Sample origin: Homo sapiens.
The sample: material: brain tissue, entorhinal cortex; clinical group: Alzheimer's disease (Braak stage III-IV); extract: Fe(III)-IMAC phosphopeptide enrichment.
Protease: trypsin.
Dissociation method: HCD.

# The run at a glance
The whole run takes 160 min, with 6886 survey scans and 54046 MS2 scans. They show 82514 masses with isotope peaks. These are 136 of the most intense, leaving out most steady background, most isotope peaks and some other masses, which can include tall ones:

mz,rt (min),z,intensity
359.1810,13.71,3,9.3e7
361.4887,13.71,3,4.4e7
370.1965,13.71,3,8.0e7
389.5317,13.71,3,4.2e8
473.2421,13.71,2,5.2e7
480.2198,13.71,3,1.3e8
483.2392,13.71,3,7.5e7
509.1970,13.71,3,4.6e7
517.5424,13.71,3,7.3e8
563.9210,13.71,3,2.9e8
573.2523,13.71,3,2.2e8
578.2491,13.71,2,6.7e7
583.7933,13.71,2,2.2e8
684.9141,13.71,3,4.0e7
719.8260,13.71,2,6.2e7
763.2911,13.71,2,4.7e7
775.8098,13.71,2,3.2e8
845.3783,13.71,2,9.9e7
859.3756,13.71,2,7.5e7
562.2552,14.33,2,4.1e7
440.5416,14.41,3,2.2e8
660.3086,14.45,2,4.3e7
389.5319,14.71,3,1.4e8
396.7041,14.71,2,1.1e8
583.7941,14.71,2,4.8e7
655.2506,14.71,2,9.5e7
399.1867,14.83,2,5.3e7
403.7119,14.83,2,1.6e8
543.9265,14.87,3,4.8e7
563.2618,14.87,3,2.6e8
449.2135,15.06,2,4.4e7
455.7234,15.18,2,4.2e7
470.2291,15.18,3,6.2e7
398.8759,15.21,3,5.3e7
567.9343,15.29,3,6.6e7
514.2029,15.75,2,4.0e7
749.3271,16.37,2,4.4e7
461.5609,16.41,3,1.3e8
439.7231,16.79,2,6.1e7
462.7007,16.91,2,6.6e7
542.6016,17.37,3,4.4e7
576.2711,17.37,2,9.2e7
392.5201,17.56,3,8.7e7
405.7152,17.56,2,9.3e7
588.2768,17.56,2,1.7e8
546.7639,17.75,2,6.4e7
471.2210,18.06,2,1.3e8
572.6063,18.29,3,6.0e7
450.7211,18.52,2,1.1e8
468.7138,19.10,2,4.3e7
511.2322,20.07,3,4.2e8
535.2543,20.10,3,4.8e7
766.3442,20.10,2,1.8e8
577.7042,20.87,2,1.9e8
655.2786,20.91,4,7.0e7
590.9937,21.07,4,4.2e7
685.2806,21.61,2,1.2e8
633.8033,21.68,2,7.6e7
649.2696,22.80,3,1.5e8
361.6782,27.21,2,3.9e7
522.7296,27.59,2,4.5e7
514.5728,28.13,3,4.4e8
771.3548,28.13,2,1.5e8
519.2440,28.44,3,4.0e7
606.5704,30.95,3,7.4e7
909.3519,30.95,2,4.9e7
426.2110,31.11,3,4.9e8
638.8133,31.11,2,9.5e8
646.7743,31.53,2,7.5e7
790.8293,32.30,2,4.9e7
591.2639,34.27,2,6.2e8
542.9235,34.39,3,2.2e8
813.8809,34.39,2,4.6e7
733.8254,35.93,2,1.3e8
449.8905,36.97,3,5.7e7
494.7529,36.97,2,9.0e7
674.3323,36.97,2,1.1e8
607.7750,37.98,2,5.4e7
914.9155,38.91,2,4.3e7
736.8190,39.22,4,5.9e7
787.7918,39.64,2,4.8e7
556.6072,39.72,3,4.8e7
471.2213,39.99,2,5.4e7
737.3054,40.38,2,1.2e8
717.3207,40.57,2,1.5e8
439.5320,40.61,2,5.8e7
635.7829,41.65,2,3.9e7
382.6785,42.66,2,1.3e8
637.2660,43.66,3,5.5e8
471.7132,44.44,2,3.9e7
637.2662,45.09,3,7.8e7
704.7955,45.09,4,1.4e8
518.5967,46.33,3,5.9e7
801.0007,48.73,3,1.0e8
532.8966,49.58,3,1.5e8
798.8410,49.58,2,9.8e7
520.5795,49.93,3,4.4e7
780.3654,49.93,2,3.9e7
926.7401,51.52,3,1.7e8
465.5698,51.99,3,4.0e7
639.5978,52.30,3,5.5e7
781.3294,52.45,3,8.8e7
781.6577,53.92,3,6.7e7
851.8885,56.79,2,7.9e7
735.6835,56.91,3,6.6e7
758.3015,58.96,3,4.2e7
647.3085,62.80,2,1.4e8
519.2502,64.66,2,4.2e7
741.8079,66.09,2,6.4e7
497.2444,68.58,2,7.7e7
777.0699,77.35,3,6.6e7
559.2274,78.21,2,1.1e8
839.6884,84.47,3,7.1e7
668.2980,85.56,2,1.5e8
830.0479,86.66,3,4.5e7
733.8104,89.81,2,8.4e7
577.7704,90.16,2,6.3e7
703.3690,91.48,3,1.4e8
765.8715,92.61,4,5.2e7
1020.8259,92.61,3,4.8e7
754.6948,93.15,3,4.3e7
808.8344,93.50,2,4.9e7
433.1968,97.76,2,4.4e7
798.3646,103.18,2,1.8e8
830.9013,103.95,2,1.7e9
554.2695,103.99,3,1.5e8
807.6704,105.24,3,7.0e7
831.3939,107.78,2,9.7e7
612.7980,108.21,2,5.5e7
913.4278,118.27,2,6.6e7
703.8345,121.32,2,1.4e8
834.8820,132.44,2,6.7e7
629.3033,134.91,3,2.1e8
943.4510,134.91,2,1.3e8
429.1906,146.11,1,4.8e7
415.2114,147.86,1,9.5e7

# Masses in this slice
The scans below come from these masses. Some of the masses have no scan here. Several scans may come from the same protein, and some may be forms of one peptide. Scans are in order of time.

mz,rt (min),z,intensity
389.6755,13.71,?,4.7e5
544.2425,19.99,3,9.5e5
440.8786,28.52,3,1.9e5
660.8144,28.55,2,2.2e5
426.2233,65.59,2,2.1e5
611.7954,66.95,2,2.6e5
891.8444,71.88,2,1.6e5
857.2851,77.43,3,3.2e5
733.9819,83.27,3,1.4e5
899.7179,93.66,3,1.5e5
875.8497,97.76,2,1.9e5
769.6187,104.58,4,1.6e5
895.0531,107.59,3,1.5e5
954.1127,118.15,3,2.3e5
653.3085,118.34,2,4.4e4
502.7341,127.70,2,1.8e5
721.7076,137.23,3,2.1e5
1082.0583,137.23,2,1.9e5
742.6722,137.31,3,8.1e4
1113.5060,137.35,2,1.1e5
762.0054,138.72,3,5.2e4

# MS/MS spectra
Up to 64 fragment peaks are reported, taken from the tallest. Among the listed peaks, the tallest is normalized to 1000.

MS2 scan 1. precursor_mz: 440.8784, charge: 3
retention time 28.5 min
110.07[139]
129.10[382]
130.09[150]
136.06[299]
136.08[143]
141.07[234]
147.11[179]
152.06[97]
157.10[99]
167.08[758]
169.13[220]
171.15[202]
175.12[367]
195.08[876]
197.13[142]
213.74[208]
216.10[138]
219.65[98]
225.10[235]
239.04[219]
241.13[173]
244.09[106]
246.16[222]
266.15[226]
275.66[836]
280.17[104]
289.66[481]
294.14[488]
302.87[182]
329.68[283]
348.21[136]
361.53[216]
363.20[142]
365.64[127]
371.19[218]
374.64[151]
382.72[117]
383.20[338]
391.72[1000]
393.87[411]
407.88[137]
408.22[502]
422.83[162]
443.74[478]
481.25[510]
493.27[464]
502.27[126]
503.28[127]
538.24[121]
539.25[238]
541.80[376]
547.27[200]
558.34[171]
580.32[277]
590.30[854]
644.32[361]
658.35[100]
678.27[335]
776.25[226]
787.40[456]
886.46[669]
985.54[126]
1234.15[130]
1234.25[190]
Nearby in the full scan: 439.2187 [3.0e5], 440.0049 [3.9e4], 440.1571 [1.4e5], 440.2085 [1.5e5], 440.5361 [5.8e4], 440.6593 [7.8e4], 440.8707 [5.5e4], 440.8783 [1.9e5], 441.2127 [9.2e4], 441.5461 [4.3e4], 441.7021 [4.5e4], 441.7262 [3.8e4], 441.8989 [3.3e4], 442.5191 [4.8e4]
What it could be:
#1 AS[+79.9663]PVVEERPEK	99%
Fragment assignments:
147.11,y1
658.35,y5
329.68,y5^2+
787.40,y6
886.46,y7
443.74,y7^2+
985.54,y8
493.27,y8^2+
541.80,y9^2+
361.53,y9^3+
239.04,b2
129.10,y1-H2O
130.09,y1-NH3
141.07,b2-H3PO4
408.22,parent-H3PO4^3+

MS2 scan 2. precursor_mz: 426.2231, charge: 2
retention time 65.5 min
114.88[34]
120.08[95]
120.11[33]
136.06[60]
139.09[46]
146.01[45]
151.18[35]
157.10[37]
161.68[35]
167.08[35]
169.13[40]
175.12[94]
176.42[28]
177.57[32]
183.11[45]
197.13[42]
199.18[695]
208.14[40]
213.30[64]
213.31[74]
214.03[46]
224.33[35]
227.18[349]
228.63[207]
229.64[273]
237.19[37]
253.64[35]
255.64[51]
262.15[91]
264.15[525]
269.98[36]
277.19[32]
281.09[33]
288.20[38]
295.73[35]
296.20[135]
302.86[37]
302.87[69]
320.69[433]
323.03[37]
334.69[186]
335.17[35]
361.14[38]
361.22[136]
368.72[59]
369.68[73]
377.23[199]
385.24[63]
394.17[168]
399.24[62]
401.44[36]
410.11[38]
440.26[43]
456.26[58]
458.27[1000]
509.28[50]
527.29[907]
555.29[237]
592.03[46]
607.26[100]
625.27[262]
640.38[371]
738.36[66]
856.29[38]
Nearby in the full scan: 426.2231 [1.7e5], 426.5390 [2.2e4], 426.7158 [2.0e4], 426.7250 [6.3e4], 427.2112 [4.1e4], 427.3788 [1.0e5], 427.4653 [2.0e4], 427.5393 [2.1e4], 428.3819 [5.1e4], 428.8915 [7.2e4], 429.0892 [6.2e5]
What it could be:
#1 LLS[+79.9663]PVSR	99%
Fragment assignments:
175.12,y1
262.15,y2
361.22,y3
458.27,y4
229.64,y4^2+
625.27,y5
738.36,y6
369.68,y6^2+
227.18,b2
394.17,b3
440.26,y4-H2O
527.29,y5-H3PO4
607.26,y5-H2O
264.15,y5-H3PO4^2+
640.38,y6-H3PO4
320.69,y6-H3PO4^2+
296.20,b3-H3PO4
199.18,a2
377.23,parent-H3PO4^2+
169.13,PV-CO internal
197.13,PV internal
281.09,LS[+79.9663] internal

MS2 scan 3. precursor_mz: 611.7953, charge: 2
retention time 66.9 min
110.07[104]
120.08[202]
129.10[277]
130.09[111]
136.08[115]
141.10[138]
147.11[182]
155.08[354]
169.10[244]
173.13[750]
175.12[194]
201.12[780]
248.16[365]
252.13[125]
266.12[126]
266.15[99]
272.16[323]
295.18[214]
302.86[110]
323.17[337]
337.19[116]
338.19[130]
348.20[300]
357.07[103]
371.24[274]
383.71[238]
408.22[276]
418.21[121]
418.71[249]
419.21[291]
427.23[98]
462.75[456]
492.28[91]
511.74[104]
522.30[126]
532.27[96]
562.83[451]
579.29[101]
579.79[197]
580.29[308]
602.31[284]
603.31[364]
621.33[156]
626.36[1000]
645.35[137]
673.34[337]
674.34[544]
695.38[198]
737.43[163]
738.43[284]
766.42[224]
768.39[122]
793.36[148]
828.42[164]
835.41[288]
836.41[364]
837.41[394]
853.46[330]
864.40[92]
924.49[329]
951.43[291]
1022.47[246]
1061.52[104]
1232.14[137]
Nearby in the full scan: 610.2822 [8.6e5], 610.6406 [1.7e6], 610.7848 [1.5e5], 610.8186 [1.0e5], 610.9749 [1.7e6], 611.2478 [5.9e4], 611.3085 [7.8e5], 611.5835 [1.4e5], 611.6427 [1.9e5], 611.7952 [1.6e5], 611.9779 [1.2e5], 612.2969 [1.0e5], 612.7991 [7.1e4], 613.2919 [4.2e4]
What it could be:
#1 SLASAS[+79.9663]PPLSGR	99%
Fragment assignments:
175.12,y1
626.36,y6
793.36,y7
864.40,y8
951.43,y9
1022.47,y10
511.74,y10^2+
201.12,b2
272.16,b3
695.38,y7-H3PO4
348.20,y7-H3PO4^2+
766.42,y8-H3PO4
383.71,y8-H3PO4^2+
853.46,y9-H3PO4
427.23,y9-H3PO4^2+
924.49,y10-H3PO4
462.75,y10-H3PO4^2+
173.13,a2

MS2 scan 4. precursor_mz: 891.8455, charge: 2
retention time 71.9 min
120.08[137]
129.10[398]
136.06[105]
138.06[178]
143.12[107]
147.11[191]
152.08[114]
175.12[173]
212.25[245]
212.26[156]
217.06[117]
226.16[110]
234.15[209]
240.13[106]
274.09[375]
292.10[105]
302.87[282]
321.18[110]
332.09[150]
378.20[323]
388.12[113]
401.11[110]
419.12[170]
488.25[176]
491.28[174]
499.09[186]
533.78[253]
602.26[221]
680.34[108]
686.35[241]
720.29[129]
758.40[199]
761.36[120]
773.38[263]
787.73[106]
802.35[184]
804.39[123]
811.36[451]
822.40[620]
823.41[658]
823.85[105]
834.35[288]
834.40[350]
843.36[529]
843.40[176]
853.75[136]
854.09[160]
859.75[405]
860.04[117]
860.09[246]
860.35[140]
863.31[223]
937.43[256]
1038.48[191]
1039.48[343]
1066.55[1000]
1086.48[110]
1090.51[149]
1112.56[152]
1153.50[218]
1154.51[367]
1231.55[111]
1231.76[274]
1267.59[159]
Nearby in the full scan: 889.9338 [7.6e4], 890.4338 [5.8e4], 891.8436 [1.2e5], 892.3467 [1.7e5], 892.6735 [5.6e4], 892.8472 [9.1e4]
What it could be:
#1 M[+15.9949]S[+79.9663]DSLDTDPSM[+15.9949]LGSSK	85%
#2 M[+15.9949]SDS[+79.9663]LDTDPSM[+15.9949]LGSSK	10%
Same sequence; the site is what is uncertain.
Fragment assignments (first sequence):
147.11,y1
234.15,y2
321.18,y3
378.20,y4
491.28,y5
822.40,y8
937.43,y9
1038.48,y10
1153.50,y11
129.10,y1-H2O
758.40,y8-CH4SO
804.39,y8-H2O
217.06,b2-H3PO4
332.09,b3-H3PO4
419.12,b4-H3PO4
499.09,b4-H2O
863.31,b8-H3PO4
823.41,y8 13C

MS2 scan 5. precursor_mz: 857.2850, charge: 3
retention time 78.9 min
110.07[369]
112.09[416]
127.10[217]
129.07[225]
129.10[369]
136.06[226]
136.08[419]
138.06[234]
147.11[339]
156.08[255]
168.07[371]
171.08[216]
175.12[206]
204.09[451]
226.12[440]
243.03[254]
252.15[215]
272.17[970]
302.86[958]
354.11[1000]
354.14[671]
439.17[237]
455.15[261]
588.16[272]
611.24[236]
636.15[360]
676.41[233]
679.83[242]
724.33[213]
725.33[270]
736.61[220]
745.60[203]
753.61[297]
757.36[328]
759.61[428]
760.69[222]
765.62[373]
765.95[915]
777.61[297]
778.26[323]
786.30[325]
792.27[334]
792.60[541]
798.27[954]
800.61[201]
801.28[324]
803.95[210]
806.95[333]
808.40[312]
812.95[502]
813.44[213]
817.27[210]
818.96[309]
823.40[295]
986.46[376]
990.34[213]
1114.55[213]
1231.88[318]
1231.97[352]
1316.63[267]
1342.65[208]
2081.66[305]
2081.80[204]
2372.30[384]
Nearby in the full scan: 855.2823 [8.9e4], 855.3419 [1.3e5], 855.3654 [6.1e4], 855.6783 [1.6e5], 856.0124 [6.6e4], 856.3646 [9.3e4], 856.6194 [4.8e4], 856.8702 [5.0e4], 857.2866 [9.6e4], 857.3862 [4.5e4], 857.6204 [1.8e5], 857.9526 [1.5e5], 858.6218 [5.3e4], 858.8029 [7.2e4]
What it could be: no peptide assigned

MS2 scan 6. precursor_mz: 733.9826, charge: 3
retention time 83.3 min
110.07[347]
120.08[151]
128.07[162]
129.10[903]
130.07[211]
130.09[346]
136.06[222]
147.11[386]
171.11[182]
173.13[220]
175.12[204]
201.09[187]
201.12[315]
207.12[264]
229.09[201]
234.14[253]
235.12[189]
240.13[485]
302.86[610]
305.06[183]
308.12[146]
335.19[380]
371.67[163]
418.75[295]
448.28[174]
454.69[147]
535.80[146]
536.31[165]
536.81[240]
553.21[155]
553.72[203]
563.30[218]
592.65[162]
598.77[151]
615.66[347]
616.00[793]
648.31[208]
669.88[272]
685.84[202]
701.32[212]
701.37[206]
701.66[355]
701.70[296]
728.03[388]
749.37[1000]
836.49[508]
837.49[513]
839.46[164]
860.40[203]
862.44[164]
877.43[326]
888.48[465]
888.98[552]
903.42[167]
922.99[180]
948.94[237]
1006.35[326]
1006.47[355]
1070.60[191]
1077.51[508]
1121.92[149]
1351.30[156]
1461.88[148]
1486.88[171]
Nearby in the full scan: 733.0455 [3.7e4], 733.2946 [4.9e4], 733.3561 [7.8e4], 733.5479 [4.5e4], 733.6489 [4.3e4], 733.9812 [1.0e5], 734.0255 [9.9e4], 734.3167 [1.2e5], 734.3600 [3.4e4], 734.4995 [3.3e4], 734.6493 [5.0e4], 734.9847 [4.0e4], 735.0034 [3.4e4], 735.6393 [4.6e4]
What it could be:
#1 NNEES[+79.9663]PTATVAEQGEDITSK	85%
#2 NNEESPT[+79.9663]ATVAEQGEDITSK	10%
Same sequence; the site is what is uncertain.
Fragment assignments (first sequence):
147.11,y1
234.14,y2
335.19,y3
448.28,y4
563.30,y5
749.37,y7
877.43,y8
1006.47,y9
1077.51,y10
229.09,b2
129.10,y1-H2O
130.09,y1-NH3
860.40,y8-NH3
1006.35,b9-H2O
701.32,parent-H3PO4^3+
701.66,parent-H3PO4^3+ 13C

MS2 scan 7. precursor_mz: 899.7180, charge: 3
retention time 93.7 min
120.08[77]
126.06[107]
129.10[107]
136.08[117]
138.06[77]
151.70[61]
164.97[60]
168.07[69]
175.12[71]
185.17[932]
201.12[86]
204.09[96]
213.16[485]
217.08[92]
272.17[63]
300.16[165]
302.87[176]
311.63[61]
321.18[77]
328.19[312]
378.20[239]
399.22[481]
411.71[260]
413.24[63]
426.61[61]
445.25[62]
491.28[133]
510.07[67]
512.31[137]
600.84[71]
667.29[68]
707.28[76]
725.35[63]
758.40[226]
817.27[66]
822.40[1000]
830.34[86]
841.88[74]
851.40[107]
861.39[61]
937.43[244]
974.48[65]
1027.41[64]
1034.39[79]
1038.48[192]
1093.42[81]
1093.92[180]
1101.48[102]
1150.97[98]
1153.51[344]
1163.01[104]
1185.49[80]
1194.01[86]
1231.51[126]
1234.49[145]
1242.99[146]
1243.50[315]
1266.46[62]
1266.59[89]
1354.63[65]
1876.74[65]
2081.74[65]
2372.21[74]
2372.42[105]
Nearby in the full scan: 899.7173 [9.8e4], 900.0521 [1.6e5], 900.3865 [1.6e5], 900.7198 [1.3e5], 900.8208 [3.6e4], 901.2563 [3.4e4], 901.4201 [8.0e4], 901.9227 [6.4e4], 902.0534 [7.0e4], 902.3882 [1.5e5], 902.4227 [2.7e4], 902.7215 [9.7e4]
Compared with scan 4, the neutral mass is about 914.46 Da heavier. Shared peaks include that scan's y3, y4, y5, y8, y9, y10 and y11.
What it could be:
#1 LVDAIC[+57.0215]DKM[+15.9949]S[+79.9663]DSLDTDPSM[+15.9949]LGSSK	50%
#2 LVDAIC[+57.0215]DKM[+15.9949]SDS[+79.9663]LDTDPSM[+15.9949]LGSSK	45%
Same sequence; the site is what is uncertain.
Fragment assignments (first sequence):
321.18,y3
378.20,y4
491.28,y5
725.35,y7
822.40,y8
411.71,y8^2+
937.43,y9
1038.48,y10
1153.51,y11
1266.59,y12
1093.42,y19^2+
1185.49,y21^2+
1242.99,y22^2+
213.16,b2
328.19,b3
399.22,b4
512.31,b5
830.34,b14^2+
129.10,y1-H2O
758.40,y8-CH4SO
974.48,y10-CH4SO
1194.01,y22-H3PO4^2+
1234.49,y22-NH3^2+
667.29,b12-H3PO4^2+
707.28,b12-H2O^2+
185.17,a2
201.12,SL internal
217.08,DT internal
300.16,DAI internal
1093.92,y19^2+ 13C
1243.50,y22^2+ 13C

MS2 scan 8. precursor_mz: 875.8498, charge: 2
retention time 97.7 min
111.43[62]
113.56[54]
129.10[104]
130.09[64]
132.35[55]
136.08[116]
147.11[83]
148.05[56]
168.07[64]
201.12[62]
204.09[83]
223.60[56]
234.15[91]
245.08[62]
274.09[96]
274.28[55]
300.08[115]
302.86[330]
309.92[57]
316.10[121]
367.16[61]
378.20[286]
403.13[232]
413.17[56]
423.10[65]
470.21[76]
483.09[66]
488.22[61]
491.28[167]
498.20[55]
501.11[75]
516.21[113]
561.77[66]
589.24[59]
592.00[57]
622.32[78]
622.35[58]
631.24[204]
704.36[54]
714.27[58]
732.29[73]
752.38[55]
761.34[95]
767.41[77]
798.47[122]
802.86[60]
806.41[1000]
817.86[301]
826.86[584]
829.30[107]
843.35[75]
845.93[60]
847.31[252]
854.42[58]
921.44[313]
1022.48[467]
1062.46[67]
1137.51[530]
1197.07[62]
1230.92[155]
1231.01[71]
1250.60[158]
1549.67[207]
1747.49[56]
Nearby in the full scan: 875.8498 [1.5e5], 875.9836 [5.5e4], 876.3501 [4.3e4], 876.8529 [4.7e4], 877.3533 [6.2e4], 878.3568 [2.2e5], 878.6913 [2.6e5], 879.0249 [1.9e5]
Relative to scan 4, this peptide measures about 31.99 Da lighter. Shared peaks include that scan's y1, y2, y4 and y5.
What it could be:
#1 MS[+79.9663]DSLDTDPSMLGSSK	90%
#2 MSDS[+79.9663]LDTDPSMLGSSK	10%
Same sequence; the site is what is uncertain.
Fragment assignments (first sequence):
147.11,y1
234.15,y2
378.20,y4
491.28,y5
622.32,y6
806.41,y8
921.44,y9
1022.48,y10
1137.51,y11
1250.60,y12
501.11,b4
129.10,y1-H2O
130.09,y1-NH3
761.34,y15-H3PO4^2+
316.10,b3-H3PO4
403.13,b4-H3PO4
483.09,b4-H2O
516.21,b5-H3PO4
631.24,b6-H3PO4
732.29,b7-H3PO4
847.31,b8-H3PO4
826.86,parent-H3PO4^2+
201.12,SL internal

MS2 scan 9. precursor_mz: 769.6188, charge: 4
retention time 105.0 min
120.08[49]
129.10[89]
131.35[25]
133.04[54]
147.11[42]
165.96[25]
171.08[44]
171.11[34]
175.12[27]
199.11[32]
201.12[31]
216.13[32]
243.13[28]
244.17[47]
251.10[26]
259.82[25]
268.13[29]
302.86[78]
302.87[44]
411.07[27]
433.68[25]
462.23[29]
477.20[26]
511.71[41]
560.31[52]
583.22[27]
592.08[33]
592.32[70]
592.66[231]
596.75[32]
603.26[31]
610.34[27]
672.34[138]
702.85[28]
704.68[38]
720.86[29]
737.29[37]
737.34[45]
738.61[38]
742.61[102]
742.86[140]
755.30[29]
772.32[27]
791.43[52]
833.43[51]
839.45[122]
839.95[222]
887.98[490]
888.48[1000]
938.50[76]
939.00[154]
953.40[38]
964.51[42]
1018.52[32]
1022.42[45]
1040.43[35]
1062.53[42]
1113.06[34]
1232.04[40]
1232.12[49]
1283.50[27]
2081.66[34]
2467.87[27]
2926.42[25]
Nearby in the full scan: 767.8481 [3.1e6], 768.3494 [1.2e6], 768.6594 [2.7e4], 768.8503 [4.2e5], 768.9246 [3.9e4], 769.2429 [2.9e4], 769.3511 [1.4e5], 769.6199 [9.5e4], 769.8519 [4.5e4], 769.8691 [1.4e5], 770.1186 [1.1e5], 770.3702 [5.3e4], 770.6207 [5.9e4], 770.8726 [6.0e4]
What it could be:
#1 SKSS[+79.9663]PTSPTSC[+57.0215]TPPPRPPVLEEWTSAAK	55%
#2 SKS[+79.9663]SPTSPTSC[+57.0215]TPPPRPPVLEEWTSAAK	15%
#3 SKSSPTS[+79.9663]PTSC[+57.0215]TPPPRPPVLEEWTSAAK	15%
#4 something else	15%
Same sequence; the site is what is uncertain.
Fragment assignments (first sequence):
147.11,y1
839.45,y15^2+
887.98,y16^2+
592.32,y16^3+
938.50,y17^2+
1018.52,y18^2+
216.13,b2
755.30,b7
953.40,b9
477.20,b9^2+
1040.43,b10
129.10,y1-H2O
201.12,y2-NH3
199.11,b2-NH3
737.29,b7-H2O
1022.42,b10-H2O
511.71,b10-H2O^2+
1283.50,b12-H2O
133.04,immonium C(cam)
839.95,y15^2+ 13C
888.48,y16^2+ 13C
939.00,y17^2+ 13C

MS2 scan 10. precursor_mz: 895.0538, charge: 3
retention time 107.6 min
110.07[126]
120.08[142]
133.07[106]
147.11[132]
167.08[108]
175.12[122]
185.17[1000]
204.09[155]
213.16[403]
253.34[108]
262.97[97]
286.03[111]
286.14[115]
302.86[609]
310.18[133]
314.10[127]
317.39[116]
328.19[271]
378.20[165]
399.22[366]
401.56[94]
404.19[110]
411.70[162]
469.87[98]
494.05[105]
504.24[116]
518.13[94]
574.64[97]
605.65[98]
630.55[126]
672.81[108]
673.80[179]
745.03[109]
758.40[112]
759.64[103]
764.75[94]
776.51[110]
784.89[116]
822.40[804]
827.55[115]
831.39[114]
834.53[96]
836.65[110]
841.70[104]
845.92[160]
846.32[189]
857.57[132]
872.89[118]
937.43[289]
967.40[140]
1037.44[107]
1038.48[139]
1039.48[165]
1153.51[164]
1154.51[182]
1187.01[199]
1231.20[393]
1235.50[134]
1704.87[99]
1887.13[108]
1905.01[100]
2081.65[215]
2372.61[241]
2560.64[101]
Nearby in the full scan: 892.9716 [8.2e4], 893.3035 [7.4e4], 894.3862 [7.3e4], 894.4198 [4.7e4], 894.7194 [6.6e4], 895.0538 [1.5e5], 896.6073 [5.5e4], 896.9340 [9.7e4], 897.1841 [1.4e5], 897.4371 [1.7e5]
What it could be:
#1 LVDAIC[+57.0215]DKMSDS[+79.9663]LDTDPSM[+15.9949]LGSSK picked at isotope +2	55%
#2 LVDAIC[+57.0215]DKMS[+79.9663]DSLDTDPSM[+15.9949]LGSSK picked at isotope +2	35%
Same sequence; the site is what is uncertain.
Fragment assignments (first sequence):
147.11,y1
378.20,y4
822.40,y8
411.70,y8^2+
937.43,y9
1038.48,y10
1153.51,y11
213.16,b2
328.19,b3
399.22,b4
758.40,y8-CH4SO
310.18,b3-H2O
185.17,a2
286.14,VDA internal
1039.48,y10 13C
1154.51,y11 13C

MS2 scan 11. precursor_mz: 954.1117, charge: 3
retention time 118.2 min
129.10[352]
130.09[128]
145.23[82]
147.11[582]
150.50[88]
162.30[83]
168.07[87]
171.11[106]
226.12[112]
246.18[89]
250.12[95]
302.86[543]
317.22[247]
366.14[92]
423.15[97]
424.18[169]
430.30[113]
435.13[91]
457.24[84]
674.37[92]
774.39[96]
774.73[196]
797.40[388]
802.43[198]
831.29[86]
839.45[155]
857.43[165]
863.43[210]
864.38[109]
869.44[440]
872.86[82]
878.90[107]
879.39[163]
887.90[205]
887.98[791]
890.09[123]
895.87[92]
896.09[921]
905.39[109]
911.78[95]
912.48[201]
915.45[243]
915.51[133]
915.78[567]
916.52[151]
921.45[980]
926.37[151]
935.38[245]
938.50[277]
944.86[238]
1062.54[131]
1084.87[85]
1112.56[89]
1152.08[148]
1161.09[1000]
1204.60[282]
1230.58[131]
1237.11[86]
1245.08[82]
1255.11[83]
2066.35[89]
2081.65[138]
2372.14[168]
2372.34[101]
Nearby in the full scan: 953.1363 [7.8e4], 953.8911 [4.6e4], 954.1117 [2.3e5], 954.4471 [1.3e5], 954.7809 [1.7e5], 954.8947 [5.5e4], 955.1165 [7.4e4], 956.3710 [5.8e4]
What it could be:
#1 SS[+79.9663]PTSPTSC[+57.0215]TPPPRPPVLEEWTSAAK	60%
#2 S[+79.9663]SPTSPTSC[+57.0215]TPPPRPPVLEEWTSAAK	25%
Same sequence; the site is what is uncertain.
Fragment assignments (first sequence):
147.11,y1
839.45,y15^2+
887.98,y16^2+
938.50,y17^2+
1112.56,y20^2+
1161.09,y21^2+
1204.60,y22^2+
869.44,y24^3+
864.38,b16^2+
129.10,y1-H2O
130.09,y1-NH3
1152.08,y21-H2O^2+
435.13,b4-H2O
921.45,parent-H3PO4^3+

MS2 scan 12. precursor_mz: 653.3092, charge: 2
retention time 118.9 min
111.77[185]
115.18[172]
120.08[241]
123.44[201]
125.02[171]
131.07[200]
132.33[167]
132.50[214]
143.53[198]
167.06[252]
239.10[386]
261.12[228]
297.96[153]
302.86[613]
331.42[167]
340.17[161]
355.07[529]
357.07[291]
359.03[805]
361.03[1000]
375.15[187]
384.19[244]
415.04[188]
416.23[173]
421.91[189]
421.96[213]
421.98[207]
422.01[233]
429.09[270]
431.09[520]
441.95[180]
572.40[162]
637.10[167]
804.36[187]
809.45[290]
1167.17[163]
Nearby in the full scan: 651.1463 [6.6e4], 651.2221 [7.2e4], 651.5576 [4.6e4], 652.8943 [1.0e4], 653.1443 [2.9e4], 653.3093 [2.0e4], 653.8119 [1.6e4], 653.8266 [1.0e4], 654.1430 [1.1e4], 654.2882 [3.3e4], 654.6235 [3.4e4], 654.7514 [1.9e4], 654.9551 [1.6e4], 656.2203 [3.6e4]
What it could be:
#1 LSDT[+79.9663]PPLLQQN	25%
#2 LS[+79.9663]DTPPLLQQN	10%
#3 something else	65%
Same sequence; the site is what is uncertain.
Fragment assignments (first sequence):
261.12,y2
809.45,y7
804.36,b7

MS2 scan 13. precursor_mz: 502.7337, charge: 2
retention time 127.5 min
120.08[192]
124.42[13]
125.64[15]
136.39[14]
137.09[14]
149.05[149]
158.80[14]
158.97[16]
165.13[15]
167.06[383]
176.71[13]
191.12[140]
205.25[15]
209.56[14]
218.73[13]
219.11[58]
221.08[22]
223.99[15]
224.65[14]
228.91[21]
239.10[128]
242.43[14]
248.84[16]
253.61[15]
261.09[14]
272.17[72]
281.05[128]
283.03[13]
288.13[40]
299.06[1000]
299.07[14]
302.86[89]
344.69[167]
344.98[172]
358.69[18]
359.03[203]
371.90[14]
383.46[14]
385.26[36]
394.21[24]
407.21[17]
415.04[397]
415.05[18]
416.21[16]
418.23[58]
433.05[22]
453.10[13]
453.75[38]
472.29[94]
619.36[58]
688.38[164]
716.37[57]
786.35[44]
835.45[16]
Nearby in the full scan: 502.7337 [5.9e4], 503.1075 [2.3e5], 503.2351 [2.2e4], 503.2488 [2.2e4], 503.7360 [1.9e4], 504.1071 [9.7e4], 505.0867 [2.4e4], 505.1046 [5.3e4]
What it could be:
#1 AFS[+79.9663]FSLPR	99%
Fragment assignments:
272.17,y2
385.26,y3
472.29,y4
619.36,y5
786.35,y6
219.11,b2
688.38,y6-H3PO4
344.69,y6-H3PO4^2+
835.45,y7-H3PO4
418.23,y7-H3PO4^2+
288.13,b3-H3PO4
191.12,a2
453.75,parent-H3PO4^2+
120.08,immonium F

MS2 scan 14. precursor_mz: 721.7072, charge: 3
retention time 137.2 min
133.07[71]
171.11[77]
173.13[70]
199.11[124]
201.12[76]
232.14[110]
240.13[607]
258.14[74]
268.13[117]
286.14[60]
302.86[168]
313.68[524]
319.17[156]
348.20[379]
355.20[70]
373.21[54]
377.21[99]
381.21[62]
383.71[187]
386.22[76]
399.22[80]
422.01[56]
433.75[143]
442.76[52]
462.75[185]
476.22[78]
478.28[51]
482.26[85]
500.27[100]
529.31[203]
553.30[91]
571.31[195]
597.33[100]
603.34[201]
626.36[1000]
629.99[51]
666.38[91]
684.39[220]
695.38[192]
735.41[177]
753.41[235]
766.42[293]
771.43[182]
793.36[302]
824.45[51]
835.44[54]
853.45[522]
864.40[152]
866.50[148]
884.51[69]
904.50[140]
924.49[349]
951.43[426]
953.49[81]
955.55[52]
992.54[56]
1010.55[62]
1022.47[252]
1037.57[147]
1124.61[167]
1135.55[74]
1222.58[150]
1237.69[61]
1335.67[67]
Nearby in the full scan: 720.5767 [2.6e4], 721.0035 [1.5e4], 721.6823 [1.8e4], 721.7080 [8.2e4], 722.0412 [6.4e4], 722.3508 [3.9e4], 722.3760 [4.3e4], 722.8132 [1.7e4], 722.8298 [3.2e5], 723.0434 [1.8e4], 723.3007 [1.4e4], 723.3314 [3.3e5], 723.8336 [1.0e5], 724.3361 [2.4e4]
Relative to scan 3, the neutral mass is about 940.52 Da heavier. Recurring here: that scan's y6, y7, y8, y9 and y10.
What it could be:
#1 GSIPTSLTALSLASAS[+79.9663]PPLSGR	99%
Fragment assignments:
232.14,y2
319.17,y3
529.31,y5
626.36,y6
313.68,y6^2+
793.36,y7
864.40,y8
951.43,y9
476.22,y9^2+
1022.47,y10
1135.55,y11
1222.58,y12
1335.67,y13
953.49,y19^2+
258.14,b3
355.20,b4
695.38,y7-H3PO4
348.20,y7-H3PO4^2+
766.42,y8-H3PO4
383.71,y8-H3PO4^2+
853.45,y9-H3PO4
924.49,y10-H3PO4
462.75,y10-H3PO4^2+
1037.57,y11-H3PO4
1124.61,y12-H3PO4
1237.69,y13-H3PO4
904.50,y19-H3PO4^2+
240.13,b3-H2O
1010.55,b11-H2O
171.11,PT-CO internal
173.13,SI-CO internal
199.11,PT internal
201.12,SI internal
268.13,PTS-H2O internal
286.14,PTS internal
373.21,SLTA internal
399.22,SIPT internal
500.27,PTSLT internal
571.31,PTSLTA internal

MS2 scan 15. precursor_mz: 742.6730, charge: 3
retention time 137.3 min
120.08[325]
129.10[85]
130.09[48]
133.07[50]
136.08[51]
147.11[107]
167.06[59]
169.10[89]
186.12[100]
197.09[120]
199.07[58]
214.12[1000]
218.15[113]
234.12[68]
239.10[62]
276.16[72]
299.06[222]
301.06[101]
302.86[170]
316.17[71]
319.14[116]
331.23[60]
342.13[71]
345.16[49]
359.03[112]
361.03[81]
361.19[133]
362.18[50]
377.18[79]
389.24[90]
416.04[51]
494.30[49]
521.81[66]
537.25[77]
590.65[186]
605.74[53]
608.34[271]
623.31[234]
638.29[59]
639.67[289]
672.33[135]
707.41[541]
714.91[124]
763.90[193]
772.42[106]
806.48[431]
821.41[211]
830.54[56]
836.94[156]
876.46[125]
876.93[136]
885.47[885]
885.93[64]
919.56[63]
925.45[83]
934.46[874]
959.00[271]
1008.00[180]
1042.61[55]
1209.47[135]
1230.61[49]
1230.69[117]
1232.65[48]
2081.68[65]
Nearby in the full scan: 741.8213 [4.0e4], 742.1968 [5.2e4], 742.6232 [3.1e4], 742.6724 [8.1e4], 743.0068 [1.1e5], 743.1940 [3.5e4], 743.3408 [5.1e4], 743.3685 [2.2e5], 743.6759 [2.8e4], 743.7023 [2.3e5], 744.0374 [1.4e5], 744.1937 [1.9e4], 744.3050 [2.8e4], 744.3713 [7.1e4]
What it could be:
#1 FGNAFTEEDS[+79.9663]ELVVNYIAK	95%
Fragment assignments:
147.11,y1
218.15,y2
331.23,y3
494.30,y4
608.34,y5
707.41,y6
806.48,y7
919.56,y8
319.14,b3
537.25,b5
638.29,b6
129.10,y1-H2O
130.09,y1-NH3
1232.65,y11-H3PO4
1209.47,b11-H3PO4
377.18,VNY internal
120.08,immonium F
136.08,immonium Y

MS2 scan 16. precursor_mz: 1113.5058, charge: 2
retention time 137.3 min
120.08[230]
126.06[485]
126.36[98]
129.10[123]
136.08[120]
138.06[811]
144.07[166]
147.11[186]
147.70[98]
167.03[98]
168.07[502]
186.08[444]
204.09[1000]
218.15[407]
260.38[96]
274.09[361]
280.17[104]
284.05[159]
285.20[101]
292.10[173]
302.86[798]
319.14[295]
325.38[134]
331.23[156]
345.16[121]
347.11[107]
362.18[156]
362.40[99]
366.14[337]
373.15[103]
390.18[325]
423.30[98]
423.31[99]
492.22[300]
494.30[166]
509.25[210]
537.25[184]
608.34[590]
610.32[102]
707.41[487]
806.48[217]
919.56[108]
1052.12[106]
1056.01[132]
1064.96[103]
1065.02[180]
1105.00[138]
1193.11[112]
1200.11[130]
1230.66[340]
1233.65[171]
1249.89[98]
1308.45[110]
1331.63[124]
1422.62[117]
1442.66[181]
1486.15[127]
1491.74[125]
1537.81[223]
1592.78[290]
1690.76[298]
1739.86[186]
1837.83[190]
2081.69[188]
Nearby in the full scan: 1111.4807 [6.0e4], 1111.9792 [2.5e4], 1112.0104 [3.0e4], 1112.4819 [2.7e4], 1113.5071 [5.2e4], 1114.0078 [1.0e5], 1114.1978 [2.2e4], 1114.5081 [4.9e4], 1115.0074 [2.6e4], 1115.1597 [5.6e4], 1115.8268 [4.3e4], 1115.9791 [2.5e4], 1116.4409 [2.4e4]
The same neutral mass as scan 15, at another charge and at about the same time. Shared peaks include scan 15's y1, y2, y3, y4, y5, y6, y7 and y8.
What it could be:
#1 FGNAFTEEDS[+79.9663]ELVVNYIAK	85%
#2 FGNAFT[+79.9663]EEDSELVVNYIAK	10%
Same sequence; the site is what is uncertain.
Fragment assignments (first sequence):
147.11,y1
218.15,y2
331.23,y3
494.30,y4
608.34,y5
707.41,y6
806.48,y7
919.56,y8
319.14,b3
390.18,b4
537.25,b5
129.10,y1-H2O
1442.66,y12-NH3
373.15,b4-NH3
362.18,a4
509.25,a5
1105.00,parent-NH3^2+
120.08,immonium F
136.08,immonium Y

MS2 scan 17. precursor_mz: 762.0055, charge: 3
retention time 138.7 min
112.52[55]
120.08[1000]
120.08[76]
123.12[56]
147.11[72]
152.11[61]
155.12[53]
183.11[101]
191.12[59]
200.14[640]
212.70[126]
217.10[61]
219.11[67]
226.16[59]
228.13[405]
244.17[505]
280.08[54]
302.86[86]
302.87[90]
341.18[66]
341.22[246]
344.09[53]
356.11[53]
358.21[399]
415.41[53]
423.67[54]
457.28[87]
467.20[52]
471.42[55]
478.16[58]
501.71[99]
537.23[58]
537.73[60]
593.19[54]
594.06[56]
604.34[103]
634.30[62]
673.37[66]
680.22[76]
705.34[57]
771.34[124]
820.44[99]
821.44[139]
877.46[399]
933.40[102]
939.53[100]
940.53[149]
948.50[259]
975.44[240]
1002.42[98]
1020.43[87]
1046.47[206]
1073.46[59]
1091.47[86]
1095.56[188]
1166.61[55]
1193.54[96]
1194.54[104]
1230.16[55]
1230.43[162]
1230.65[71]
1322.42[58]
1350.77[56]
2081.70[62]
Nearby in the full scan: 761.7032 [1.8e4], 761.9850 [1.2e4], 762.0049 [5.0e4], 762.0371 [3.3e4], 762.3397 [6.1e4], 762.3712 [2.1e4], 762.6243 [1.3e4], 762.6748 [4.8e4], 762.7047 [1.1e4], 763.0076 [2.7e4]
What it could be:
#1 NLIDSM[+15.9949]DQSAFAGFS[+79.9663]FVNPK	99%
Fragment assignments:
147.11,y1
244.17,y2
358.21,y3
457.28,y4
604.34,y5
771.34,y6
975.44,y8
1046.47,y9
1193.54,y10
228.13,b2
341.22,b3
933.40,b8
1020.43,b9
1091.47,b10
226.16,y2-H2O
341.18,y3-NH3
673.37,y6-H3PO4
820.44,y7-H3PO4
877.46,y8-H3PO4
948.50,y9-H3PO4
1095.56,y10-H3PO4
1002.42,b9-H2O
1073.46,b10-H2O
200.14,a2
191.12,AF-CO internal
219.11,AF internal
478.16,SM[+15.9949]DQ internal
120.08,immonium F
1194.54,y10 13C

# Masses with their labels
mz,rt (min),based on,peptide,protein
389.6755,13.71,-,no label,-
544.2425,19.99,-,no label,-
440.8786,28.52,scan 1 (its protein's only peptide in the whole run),AS[+79.9663]PVVEERPEK,LRRFIP1 (rests on one peptide)
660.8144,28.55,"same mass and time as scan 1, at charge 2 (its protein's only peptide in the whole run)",AS[+79.9663]PVVEERPEK,LRRFIP1 (rests on one peptide)
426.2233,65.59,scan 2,LLS[+79.9663]PVSR,PPFIA4
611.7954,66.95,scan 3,SLASAS[+79.9663]PPLSGR,PPFIA4
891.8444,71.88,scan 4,M[+15.9949]S[+79.9663]DSLDTDPSM[+15.9949]LGSSK (site uncertain),RAB3B
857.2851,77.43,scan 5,no label,-
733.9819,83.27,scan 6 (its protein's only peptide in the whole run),NNEES[+79.9663]PTATVAEQGEDITSK (site uncertain),FKBP5 (rests on one peptide)
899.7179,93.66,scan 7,LVDAIC[+57.0215]DKM[+15.9949]S[+79.9663]DSLDTDPSM[+15.9949]LGSSK (site uncertain),RAB3B
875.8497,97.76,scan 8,MS[+79.9663]DSLDTDPSMLGSSK (site uncertain),RAB3B
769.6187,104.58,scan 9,SKSS[+79.9663]PTSPTSC[+57.0215]TPPPRPPVLEEWTSAAK (site uncertain),RASGRP2
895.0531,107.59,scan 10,LVDAIC[+57.0215]DKMSDS[+79.9663]LDTDPSM[+15.9949]LGSSK picked at isotope +2 (site uncertain),RAB3B
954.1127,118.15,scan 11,SS[+79.9663]PTSPTSC[+57.0215]TPPPRPPVLEEWTSAAK (site uncertain),RASGRP2
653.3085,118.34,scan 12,LSDT[+79.9663]PPLLQQN (only a guess),"RAB3B, if the peptide is right"
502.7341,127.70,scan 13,AFS[+79.9663]FSLPR,RASGRP2
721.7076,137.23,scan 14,GSIPTSLTALSLASAS[+79.9663]PPLSGR,PPFIA4
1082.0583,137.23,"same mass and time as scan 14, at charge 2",GSIPTSLTALSLASAS[+79.9663]PPLSGR,PPFIA4
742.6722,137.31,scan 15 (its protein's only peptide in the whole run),FGNAFTEEDS[+79.9663]ELVVNYIAK,MERTK (rests on one peptide)
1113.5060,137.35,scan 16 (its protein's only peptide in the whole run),FGNAFTEEDS[+79.9663]ELVVNYIAK (site uncertain),MERTK (rests on one peptide)
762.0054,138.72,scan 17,NLIDSM[+15.9949]DQSAFAGFS[+79.9663]FVNPK,PRKCD

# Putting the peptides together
- Scans 2, 3 and 14: 3 peptides of Liprin-alpha-4 (PPFIA4, O75335). These scans cover residues 625-646 and 679-685 of its 1185 residues.
- Scans 4, 7, 8 and 10: 2 peptides of Ras-related protein Rab-3B (RAB3B, P20337). These scans cover residues 179-202 of its 219 residues. Scan 12 may belong here too.
- Scans 9, 11 and 13: 3 peptides of RAS guanyl-releasing protein 2 (RASGRP2, Q7LDG7). These scans cover residues 388-415 and 574-581 of its 609 residues.